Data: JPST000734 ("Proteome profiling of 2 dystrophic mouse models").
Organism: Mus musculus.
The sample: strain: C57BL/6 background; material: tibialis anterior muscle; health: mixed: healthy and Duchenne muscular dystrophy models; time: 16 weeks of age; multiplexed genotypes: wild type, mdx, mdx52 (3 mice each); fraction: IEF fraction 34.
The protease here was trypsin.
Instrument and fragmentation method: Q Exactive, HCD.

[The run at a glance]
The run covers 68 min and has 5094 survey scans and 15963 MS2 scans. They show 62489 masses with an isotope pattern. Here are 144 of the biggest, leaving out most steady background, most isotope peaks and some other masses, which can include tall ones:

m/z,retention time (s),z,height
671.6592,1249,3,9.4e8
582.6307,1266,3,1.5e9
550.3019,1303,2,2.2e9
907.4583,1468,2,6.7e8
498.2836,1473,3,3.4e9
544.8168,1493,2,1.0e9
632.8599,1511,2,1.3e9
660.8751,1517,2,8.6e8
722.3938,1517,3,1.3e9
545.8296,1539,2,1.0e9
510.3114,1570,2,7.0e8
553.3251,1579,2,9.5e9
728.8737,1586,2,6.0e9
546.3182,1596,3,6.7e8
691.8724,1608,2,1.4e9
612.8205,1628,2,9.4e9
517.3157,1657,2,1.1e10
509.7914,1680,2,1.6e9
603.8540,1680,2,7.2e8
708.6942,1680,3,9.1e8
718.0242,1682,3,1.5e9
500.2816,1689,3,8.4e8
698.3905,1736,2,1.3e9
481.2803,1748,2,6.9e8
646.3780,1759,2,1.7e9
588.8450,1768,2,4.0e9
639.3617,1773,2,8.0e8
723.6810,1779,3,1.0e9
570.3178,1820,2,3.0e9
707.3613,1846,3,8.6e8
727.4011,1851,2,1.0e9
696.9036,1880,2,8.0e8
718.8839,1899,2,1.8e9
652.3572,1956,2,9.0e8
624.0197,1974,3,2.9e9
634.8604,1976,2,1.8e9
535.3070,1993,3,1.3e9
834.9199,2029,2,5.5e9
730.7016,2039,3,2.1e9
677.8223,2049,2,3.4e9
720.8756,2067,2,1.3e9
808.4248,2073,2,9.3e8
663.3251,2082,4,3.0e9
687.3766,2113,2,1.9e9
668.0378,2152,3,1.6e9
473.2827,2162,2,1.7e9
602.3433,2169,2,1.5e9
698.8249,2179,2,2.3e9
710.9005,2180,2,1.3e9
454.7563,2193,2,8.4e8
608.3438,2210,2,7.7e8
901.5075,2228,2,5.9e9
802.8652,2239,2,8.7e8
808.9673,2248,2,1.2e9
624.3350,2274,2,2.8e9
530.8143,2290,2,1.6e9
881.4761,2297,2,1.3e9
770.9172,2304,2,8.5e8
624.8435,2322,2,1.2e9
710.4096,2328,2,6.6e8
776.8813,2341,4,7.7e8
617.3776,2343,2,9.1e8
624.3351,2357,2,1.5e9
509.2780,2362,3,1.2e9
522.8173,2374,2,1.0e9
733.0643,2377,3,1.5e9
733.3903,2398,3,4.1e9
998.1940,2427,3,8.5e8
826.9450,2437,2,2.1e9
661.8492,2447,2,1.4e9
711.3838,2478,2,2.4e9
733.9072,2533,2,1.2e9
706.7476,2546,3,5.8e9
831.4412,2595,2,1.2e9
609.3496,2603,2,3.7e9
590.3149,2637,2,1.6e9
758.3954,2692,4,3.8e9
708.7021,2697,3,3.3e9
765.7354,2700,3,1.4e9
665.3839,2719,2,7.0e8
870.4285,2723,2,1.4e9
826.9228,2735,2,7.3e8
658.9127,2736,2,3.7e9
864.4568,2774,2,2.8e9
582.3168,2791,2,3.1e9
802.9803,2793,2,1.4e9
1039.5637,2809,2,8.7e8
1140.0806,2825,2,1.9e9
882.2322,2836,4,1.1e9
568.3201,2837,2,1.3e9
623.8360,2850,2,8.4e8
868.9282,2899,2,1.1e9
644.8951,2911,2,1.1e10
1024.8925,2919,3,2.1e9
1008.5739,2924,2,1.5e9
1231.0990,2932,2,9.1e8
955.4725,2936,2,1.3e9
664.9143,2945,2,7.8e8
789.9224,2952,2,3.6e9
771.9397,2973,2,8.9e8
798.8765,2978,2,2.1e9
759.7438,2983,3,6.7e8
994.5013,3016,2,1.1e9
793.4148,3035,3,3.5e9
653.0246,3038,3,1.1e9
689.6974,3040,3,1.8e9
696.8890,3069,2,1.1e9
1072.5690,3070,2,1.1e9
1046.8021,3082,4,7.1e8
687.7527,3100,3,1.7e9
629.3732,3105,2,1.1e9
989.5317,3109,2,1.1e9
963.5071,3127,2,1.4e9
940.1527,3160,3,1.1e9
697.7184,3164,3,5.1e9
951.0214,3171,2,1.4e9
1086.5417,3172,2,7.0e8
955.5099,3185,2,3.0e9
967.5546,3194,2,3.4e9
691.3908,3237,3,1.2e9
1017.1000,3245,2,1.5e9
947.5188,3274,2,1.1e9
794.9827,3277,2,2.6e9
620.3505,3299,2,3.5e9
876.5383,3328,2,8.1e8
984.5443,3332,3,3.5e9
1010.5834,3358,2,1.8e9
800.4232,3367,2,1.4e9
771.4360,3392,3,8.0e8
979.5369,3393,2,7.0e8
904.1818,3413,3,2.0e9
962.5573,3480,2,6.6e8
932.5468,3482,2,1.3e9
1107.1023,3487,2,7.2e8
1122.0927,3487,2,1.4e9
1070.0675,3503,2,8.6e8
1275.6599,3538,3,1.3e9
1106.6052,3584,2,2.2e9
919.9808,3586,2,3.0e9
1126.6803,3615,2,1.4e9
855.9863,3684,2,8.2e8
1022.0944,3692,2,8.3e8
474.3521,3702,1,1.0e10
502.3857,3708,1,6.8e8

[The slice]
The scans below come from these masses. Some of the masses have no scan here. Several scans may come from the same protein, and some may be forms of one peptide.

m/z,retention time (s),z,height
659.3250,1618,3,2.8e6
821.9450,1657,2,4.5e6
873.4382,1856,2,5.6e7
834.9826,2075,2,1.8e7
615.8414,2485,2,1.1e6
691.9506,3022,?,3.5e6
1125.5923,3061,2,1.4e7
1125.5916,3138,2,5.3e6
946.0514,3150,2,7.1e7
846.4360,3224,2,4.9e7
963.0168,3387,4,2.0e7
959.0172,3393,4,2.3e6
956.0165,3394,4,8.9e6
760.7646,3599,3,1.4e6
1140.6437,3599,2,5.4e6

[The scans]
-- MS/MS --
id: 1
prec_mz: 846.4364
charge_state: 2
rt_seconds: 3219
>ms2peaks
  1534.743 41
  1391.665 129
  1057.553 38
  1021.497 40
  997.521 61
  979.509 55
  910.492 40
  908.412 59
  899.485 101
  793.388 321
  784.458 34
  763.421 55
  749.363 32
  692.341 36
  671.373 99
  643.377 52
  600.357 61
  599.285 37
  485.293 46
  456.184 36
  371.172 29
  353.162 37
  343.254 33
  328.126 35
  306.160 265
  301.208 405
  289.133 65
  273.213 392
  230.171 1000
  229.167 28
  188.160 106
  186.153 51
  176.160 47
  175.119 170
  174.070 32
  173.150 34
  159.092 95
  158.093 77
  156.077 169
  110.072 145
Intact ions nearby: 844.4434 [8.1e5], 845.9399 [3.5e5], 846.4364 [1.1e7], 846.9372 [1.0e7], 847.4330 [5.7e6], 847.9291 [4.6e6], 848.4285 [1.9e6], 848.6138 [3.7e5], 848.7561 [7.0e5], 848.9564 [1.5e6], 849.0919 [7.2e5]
Explained peaks: 158.093 -> y1-NH3, 159.092 -> imm(W), 175.119 -> y1, 230.171 -> tag ion, 273.213 -> a1, 289.133 -> y2-NH3, 301.208 -> b1, 306.160 -> y2, 353.162 -> internal PSW-H2O, 371.172 -> internal PSW, 485.293 -> b3, 599.285 -> internal PSWID, 643.377 -> a4, 671.373 -> b4, 692.341 -> y6, 784.458 -> b5, 793.388 -> y7, 899.485 -> b6, 908.412 -> y8, 1021.497 -> y9, 1057.553 -> b8, 1391.665 -> y12
Proposed sequence: [TMT6plex]-APSWIDTGLSEMR (99%)
Protein: Alpha-crystallin B chain (Cryab, P23927)

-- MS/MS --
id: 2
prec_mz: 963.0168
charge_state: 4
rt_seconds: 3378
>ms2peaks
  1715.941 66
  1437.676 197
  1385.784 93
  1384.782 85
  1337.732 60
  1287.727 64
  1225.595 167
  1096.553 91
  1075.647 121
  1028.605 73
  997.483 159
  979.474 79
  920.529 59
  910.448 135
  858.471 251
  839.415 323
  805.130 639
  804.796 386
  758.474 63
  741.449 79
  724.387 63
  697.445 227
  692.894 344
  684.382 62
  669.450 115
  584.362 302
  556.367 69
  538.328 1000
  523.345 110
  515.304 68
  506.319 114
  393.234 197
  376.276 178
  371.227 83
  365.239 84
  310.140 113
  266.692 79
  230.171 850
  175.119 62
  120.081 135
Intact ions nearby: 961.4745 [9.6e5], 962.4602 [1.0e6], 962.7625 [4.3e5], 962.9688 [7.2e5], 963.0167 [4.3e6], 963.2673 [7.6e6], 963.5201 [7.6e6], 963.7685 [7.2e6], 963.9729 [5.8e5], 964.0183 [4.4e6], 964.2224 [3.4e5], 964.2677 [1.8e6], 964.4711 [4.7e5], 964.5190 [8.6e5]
Explained peaks: 120.081 -> imm(F), 230.171 -> tag ion, 266.692 -> y2²⁺, 310.140 -> internal PDP, 365.239 -> a1, 371.227 -> y4-NH3²⁺, 376.276 -> y1, 393.234 -> b1, 506.319 -> b2, 538.328 -> y7²⁺, 584.362 -> internal PEK[TMT6plex], 684.382 -> y10-NH3²⁺, 692.894 -> y10²⁺, 697.445 -> internal PEK[TMT6plex]I, 724.387 -> b3, 741.449 -> y4-NH3, 758.474 -> y4, 804.796 -> y17³⁺, 805.130 -> y17³⁺+i, 839.415 -> b4, 858.471 -> y13²⁺, 910.448 -> b5, 979.474 -> b6-H2O, 997.483 -> b6, 1075.647 -> y7, 1096.553 -> b7, 1225.595 -> b8, 1287.727 -> y9, 1384.782 -> y10, 1385.784 -> y10+i, 1437.676 -> b10, 1715.941 -> y13
Proposed sequence: [TMT6plex]-YLW[Dioxidation]DASVEPDPEK[TMT6plex]IPSFPPDLGFPERK[TMT6plex] (90%)
Protein: NADH dehydrogenase [ubiquinone] 1 beta subcomplex subunit 7 (Ndufb7, Q9CR61)

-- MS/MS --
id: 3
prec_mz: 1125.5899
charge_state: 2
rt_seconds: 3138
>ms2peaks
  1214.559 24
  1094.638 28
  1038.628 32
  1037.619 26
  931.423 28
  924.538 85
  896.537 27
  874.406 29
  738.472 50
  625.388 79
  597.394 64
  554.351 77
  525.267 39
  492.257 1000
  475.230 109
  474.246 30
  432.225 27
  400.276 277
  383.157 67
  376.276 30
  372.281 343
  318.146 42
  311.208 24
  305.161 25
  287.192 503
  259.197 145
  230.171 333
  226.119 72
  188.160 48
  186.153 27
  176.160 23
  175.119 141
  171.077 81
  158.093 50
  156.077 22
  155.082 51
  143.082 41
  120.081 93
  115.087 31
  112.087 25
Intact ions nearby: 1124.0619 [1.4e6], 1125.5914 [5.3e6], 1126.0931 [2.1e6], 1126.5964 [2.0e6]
Explained peaks: 112.087 -> imm(R-NH3), 120.081 -> imm(F), 143.082 -> internal P[Oxidation]G-CO, 155.082 -> internal PG, 158.093 -> y1-NH3, 171.077 -> internal P[Oxidation]G, 175.119 -> y1, 226.119 -> internal PQ, 230.171 -> tag ion, 259.197 -> a1, 287.192 -> b1, 305.161 -> y2-NH3, 318.146 -> internal P[Oxidation]GF, 372.281 -> a2, 383.157 -> internal PP[Oxidation]GD, 400.276 -> b2, 474.246 -> y4-H2O, 475.230 -> y4-NH3, 492.257 -> y4, 525.267 -> internal PGALGE, 554.351 -> b4, 597.394 -> a5, 625.388 -> b5, 738.472 -> b6, 874.406 -> y8, 896.537 -> a8, 924.538 -> b8, 931.423 -> y9, 1037.619 -> b9, 1038.628 -> b9+i, 1094.638 -> b10
Proposed sequence: [TMT6plex]-GLPGALGEIGPQGPP[Oxidation]GDP[Oxidation]GFR (70%)
Protein: Collagen alpha-2(IV) chain (Col4a2, P08122), if the peptide is right

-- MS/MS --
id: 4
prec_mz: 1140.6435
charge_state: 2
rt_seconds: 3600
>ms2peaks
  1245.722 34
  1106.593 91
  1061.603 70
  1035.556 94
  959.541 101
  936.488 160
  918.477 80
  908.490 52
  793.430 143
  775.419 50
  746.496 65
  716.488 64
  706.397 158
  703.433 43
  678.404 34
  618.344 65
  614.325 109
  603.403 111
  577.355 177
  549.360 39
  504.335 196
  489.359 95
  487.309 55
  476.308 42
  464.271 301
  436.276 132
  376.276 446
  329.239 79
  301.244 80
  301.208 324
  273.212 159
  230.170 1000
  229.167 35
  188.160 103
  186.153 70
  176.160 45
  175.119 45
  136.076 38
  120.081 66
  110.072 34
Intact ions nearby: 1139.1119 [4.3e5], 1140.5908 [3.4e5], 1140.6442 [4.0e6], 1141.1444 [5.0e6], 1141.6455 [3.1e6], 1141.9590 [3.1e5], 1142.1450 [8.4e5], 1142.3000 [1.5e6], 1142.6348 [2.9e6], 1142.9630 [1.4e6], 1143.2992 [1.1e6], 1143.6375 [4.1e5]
Explained peaks: 136.076 -> imm(Y), 230.170 -> tag ion, 273.212 -> a1, 301.208 -> b1, 376.276 -> y1, 436.276 -> a2, 464.271 -> b2, 487.309 -> y2-NH3, 504.335 -> y2, 549.360 -> a3, 577.355 -> b3, 603.403 -> y3, 678.404 -> a4, 706.397 -> b4, 716.488 -> y4, 775.419 -> b5-H2O, 793.430 -> b5, 908.490 -> a6, 918.477 -> b6-H2O, 936.488 -> b6, 1035.556 -> b7, 1061.603 -> y7, 1106.593 -> b8, 1245.722 -> y9
Proposed sequence: [TMT6plex]-AYLESE[Methyl]VAISEELVQK[TMT6plex] (90%)
Protein: Reticulon-4 (Rtn4, Q99P72)

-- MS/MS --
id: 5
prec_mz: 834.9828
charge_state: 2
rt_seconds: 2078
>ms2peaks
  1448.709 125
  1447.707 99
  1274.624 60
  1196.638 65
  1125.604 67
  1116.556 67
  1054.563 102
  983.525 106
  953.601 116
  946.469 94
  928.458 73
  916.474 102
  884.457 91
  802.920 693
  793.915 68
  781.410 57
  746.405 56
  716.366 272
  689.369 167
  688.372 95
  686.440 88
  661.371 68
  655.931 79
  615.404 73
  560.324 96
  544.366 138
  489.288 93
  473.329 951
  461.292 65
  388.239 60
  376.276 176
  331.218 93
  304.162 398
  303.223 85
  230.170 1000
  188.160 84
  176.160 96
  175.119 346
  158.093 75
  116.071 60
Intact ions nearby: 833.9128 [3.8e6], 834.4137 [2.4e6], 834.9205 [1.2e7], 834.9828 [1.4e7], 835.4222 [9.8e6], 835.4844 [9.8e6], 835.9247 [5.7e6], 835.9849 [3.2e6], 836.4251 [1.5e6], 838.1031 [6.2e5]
Explained peaks: 230.170 -> tag ion, 331.218 -> a1, 376.276 -> y1, 473.329 -> y2, 544.366 -> y3, 615.404 -> y4, 686.440 -> y5, 688.372 -> a3, 716.366 -> b3, 884.457 -> b5, 953.601 -> y8, 983.525 -> b6, 1054.563 -> b7, 1125.604 -> b8, 1196.638 -> b9
Proposed sequence: [TMT6plex]-EEK[Succinyl]PAVAAAPK[TMT6plex] (90%)
Protein: Alpha-crystallin B chain (Cryab, P23927)

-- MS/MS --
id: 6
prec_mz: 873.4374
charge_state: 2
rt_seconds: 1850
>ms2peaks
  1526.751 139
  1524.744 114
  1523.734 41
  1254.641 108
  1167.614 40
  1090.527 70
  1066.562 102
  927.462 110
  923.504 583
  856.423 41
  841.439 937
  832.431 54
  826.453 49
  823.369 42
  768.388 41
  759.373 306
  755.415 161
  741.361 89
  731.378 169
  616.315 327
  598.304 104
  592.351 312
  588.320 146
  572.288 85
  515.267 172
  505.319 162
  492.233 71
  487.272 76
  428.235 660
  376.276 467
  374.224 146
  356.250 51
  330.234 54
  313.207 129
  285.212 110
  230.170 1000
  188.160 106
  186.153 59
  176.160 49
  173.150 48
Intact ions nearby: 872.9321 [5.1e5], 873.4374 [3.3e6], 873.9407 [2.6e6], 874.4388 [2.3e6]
Explained peaks: 230.170 -> tag ion, 376.276 -> y1, 428.235 -> b2-CH4SO, 492.233 -> b2, 505.319 -> y2, 515.267 -> b3-CH4SO, 592.351 -> y3, 616.315 -> b4-CH4SO, 755.415 -> y4, 759.373 -> b5-CH4SO, 823.369 -> b5, 826.453 -> y5, 841.439 -> prec-CH4SO²⁺, 856.423 -> b6-CH4SO, 923.504 -> y6, 927.462 -> b7-CH4SO, 1066.562 -> y7, 1090.527 -> b8-CH4SO, 1167.614 -> y8, 1254.641 -> y9
Proposed sequence: [TMT6plex]-M[Oxidation]DSTE[Methyl]PAYSEK[TMT6plex] (90%)
Protein: Elongation factor 1-alpha 2 (Eef1a2, P62631)

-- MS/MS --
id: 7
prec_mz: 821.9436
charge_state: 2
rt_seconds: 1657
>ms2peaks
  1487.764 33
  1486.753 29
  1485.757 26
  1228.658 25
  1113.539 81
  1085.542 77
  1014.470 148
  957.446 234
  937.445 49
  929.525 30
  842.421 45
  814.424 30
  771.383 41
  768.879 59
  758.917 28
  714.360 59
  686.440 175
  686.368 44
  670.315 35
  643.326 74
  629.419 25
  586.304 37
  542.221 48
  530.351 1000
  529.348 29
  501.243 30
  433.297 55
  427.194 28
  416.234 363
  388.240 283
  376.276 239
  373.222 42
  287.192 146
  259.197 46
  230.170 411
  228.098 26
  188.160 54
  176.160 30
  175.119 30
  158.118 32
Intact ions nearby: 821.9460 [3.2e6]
Explained peaks: 228.098 -> internal P[Oxidation]GG, 230.170 -> tag ion, 259.197 -> a1, 287.192 -> b1, 376.276 -> y1, 388.240 -> a2, 416.234 -> b2, 427.194 -> internal P[Oxidation]GGAGA, 433.297 -> y2, 530.351 -> y3, 586.304 -> b4, 629.419 -> y4, 643.326 -> b5, 686.368 -> a6, 686.440 -> y5, 714.360 -> b6, 771.383 -> b7, 814.424 -> a8, 842.421 -> b8, 929.525 -> y8, 957.446 -> b9, 1014.470 -> b10, 1085.542 -> a11, 1113.539 -> b11
Proposed sequence: [TMT6plex]-GEP[Oxidation]GGAGADGVPGK[TMT6plex] (75%)
Protein: Collagen alpha-1(III) chain (Col3a1, P08121), if the peptide is right

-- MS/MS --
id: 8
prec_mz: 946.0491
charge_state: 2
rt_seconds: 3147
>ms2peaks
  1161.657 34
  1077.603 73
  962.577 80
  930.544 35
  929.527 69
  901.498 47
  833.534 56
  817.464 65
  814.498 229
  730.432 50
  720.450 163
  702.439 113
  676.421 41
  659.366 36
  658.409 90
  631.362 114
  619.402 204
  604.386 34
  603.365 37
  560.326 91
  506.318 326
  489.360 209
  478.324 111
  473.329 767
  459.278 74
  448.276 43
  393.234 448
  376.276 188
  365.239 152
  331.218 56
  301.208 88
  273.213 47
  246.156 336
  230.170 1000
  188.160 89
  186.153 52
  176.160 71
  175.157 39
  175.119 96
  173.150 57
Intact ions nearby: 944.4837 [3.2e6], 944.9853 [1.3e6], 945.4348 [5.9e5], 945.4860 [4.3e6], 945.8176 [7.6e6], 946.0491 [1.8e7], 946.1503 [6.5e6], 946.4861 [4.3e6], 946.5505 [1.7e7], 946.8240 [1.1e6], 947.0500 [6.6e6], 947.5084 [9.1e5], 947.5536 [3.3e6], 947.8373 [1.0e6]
Explained peaks: 230.170 -> tag ion, 331.218 -> b1, 376.276 -> y1, 459.278 -> b2, 489.360 -> y2, 560.326 -> b3, 603.365 -> a4, 604.386 -> y3, 631.362 -> b4, 702.439 -> a5, 730.432 -> b5, 817.464 -> b6, 930.544 -> b7, 1161.657 -> y8
Proposed sequence: [TMT6plex]-TQTAVSIVEEDLK[TMT6plex] (99%)
Protein: Transport and Golgi organization protein 1 homolog (Mia3, Q8BI84)

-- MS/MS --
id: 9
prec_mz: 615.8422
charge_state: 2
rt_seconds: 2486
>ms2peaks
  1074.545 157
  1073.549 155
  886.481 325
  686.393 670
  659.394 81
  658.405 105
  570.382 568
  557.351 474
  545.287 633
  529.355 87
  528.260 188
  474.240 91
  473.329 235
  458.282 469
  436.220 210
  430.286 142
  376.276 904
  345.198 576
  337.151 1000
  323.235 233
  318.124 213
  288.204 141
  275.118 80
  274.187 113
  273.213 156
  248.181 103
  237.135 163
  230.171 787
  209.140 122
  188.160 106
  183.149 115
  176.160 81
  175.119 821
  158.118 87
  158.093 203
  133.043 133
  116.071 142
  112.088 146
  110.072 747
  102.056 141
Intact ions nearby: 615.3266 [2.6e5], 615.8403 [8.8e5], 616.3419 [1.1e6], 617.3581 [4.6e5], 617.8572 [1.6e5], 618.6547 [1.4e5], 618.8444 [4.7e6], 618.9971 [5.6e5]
Explained peaks: 102.056 -> imm(E), 112.088 -> imm(R-NH3), 133.043 -> imm(C(cam)), 158.093 -> y1-NH3, 175.119 -> y1, 230.171 -> tag ion, 318.124 -> y2-NH3, 345.198 -> b1, 430.286 -> a2, 458.282 -> b2, 528.260 -> y4-NH3, 529.355 -> a3, 545.287 -> y4, 557.351 -> b3, 686.393 -> b4, 886.481 -> y7
Proposed sequence: [TMT6plex]-DLVEPLC[Carbamidomethyl]R (99%)
Protein: StAR-related lipid transfer protein 13 (Stard13, Q923Q2)

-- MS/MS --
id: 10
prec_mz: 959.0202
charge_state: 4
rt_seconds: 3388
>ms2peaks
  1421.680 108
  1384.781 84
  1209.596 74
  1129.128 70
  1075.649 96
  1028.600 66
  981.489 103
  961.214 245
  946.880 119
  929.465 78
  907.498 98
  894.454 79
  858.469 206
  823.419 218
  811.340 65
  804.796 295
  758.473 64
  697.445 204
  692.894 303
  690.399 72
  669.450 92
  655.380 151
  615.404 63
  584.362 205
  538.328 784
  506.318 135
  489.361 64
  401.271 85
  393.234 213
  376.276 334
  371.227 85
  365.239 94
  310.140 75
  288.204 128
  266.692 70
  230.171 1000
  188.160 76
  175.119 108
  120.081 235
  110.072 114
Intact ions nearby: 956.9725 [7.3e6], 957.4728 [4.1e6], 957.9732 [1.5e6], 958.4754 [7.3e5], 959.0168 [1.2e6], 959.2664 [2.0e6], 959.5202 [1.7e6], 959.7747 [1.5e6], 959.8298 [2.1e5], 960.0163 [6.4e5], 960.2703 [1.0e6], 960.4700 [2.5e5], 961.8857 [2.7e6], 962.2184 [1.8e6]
Compared with scan 2, the neutral mass is about 15.99 Da lighter. The peaks in common include that scan's y2²⁺, y4, y7, y7²⁺, y10, y10²⁺, y13²⁺ and y17³⁺. Moved by the same mass: scan 2's b4 to 823.419, b5 to 894.454, b6 to 981.489, b8 to 1209.596, b10 to 1421.680.
Explained peaks: 120.081 -> imm(F), 230.171 -> tag ion, 266.692 -> y2²⁺, 310.140 -> internal PDP, 365.239 -> a1, 371.227 -> y4-NH3²⁺, 376.276 -> y1, 393.234 -> b1, 506.318 -> b2, 538.328 -> y7²⁺, 584.362 -> internal PEK[TMT6plex], 692.894 -> y10²⁺, 697.445 -> internal PEK[TMT6plex]I, 758.473 -> y4, 804.796 -> y17³⁺, 823.419 -> b4, 858.469 -> y13²⁺, 894.454 -> b5, 981.489 -> b6, 1075.649 -> y7, 1209.596 -> b8, 1384.781 -> y10, 1421.680 -> b10
Proposed sequence: [TMT6plex]-YLW[Oxidation]DASVEPDPEK[TMT6plex]IPSFPPDLGFPERK[TMT6plex] (75%)
Protein: NADH dehydrogenase [ubiquinone] 1 beta subcomplex subunit 7 (Ndufb7, Q9CR61), if the peptide is right

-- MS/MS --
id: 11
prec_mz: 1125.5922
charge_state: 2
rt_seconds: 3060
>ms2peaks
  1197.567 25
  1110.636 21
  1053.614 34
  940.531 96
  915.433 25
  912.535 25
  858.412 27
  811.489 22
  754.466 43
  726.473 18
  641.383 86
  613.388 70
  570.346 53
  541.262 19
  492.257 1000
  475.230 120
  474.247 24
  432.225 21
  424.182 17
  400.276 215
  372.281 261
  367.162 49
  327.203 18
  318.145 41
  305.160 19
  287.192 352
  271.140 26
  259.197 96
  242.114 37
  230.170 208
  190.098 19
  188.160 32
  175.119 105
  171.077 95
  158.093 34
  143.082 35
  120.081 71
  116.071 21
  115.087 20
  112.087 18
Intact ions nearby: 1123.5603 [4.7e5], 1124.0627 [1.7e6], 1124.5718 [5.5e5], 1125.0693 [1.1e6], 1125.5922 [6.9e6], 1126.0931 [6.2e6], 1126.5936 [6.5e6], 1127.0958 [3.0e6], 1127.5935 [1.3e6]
Explained peaks: 112.087 -> imm(R-NH3), 120.081 -> imm(F), 143.082 -> internal P[Oxidation]G-CO, 158.093 -> y1-NH3, 171.077 -> internal P[Oxidation]G, 175.119 -> y1, 230.170 -> tag ion, 242.114 -> internal P[Oxidation]GA, 259.197 -> a1, 287.192 -> b1, 305.160 -> y2-NH3, 318.145 -> internal P[Oxidation]GF, 367.162 -> internal PPGD, 372.281 -> a2, 400.276 -> b2, 474.247 -> y4-H2O, 475.230 -> y4-NH3, 492.257 -> y4, 541.262 -> internal P[Oxidation]GALGE, 570.346 -> b4, 613.388 -> a5, 641.383 -> b5, 726.473 -> a6, 754.466 -> b6, 811.489 -> b7, 858.412 -> y8, 912.535 -> a8, 915.433 -> y9, 940.531 -> b8, 1053.614 -> b9, 1110.636 -> b10, 1197.567 -> y12
Proposed sequence: [TMT6plex]-GLP[Oxidation]GALGEIGPQGPPGDP[Oxidation]GFR (75%)
Protein: Collagen alpha-2(IV) chain (Col4a2, P08122), if the peptide is right

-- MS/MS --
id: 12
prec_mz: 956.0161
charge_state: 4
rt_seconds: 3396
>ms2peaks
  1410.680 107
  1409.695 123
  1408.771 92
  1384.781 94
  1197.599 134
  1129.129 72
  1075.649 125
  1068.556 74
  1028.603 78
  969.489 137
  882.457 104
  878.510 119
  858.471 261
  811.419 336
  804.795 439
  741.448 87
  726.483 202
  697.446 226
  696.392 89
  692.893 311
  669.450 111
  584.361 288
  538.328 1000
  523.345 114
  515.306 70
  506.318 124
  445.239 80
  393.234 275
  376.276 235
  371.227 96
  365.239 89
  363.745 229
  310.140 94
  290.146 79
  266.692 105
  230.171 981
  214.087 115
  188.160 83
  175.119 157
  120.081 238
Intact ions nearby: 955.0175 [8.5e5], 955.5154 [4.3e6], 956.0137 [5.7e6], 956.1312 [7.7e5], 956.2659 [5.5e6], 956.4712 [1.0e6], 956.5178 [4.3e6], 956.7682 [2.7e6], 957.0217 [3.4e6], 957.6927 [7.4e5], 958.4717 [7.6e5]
Relative to scan 2, the neutral mass is about 28.00 Da lighter. Shared peaks include scan 2's y1, y2²⁺, y7, y7²⁺, y10, y10²⁺, y13²⁺ and y17³⁺. Moved by the same mass: scan 2's b3 to 696.392, b4 to 811.419, b5 to 882.457, b6 to 969.489, b7 to 1068.556.
Explained peaks: 120.081 -> imm(F), 230.171 -> tag ion, 266.692 -> y2²⁺, 310.140 -> internal PDP, 365.239 -> a1, 371.227 -> y4-NH3²⁺, 376.276 -> y1, 393.234 -> b1, 506.318 -> b2, 538.328 -> y7²⁺, 584.361 -> internal PEK[TMT6plex], 692.893 -> y10²⁺, 696.392 -> b3, 697.446 -> internal PEK[TMT6plex]I, 741.448 -> y4-NH3, 804.795 -> y17³⁺, 811.419 -> b4, 858.471 -> y13²⁺, 882.457 -> b5, 969.489 -> b6, 1068.556 -> b7, 1075.649 -> y7, 1197.599 -> b8, 1384.781 -> y10
Proposed sequence: [TMT6plex]-YLW[Trp->Kynurenin]DASVEPDPEK[TMT6plex]IPSFPPDLGFPERK[TMT6plex] (90%)
Protein: NADH dehydrogenase [ubiquinone] 1 beta subcomplex subunit 7 (Ndufb7, Q9CR61)

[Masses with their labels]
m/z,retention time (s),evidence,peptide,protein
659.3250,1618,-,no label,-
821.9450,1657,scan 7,[TMT6plex]-GEP[Oxidation]GGAGADGVPGK[TMT6plex] (uncertain),"Col3a1, if the peptide is right"
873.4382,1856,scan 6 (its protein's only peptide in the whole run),[TMT6plex]-M[Oxidation]DSTE[Methyl]PAYSEK[TMT6plex],Eef1a2 (rests on one peptide)
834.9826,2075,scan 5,[TMT6plex]-EEK[Succinyl]PAVAAAPK[TMT6plex],Cryab
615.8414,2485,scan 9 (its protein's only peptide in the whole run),[TMT6plex]-DLVEPLC[Carbamidomethyl]R,Stard13 (rests on one peptide)
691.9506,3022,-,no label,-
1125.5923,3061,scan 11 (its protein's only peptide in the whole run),[TMT6plex]-GLP[Oxidation]GALGEIGPQGPPGDP[Oxidation]GFR (uncertain),"Col4a2, if the peptide is right (rests on one peptide)"
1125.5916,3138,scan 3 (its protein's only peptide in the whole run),[TMT6plex]-GLPGALGEIGPQGPP[Oxidation]GDP[Oxidation]GFR (uncertain),"Col4a2, if the peptide is right (rests on one peptide)"
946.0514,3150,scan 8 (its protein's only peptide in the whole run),[TMT6plex]-TQTAVSIVEEDLK[TMT6plex],Mia3 (rests on one peptide)
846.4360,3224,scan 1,[TMT6plex]-APSWIDTGLSEMR,Cryab
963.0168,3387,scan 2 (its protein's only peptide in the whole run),[TMT6plex]-YLW[Dioxidation]DASVEPDPEK[TMT6plex]IPSFPPDLGFPERK[TMT6plex],Ndufb7 (rests on one peptide)
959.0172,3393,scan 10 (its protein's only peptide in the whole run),[TMT6plex]-YLW[Oxidation]DASVEPDPEK[TMT6plex]IPSFPPDLGFPERK[TMT6plex] (uncertain),"Ndufb7, if the peptide is right (rests on one peptide)"
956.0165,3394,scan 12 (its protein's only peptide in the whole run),[TMT6plex]-YLW[Trp->Kynurenin]DASVEPDPEK[TMT6plex]IPSFPPDLGFPERK[TMT6plex],Ndufb7 (rests on one peptide)
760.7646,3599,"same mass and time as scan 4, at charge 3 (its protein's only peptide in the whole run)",[TMT6plex]-AYLESE[Methyl]VAISEELVQK[TMT6plex],Rtn4 (rests on one peptide)
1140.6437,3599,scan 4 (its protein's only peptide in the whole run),[TMT6plex]-AYLESE[Methyl]VAISEELVQK[TMT6plex],Rtn4 (rests on one peptide)

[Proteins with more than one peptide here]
- Scans 1 and 5: 2 peptides of Alpha-crystallin B chain (Cryab, P23927). These scans cover residues 57-69 and 164-174 of its 175 residues.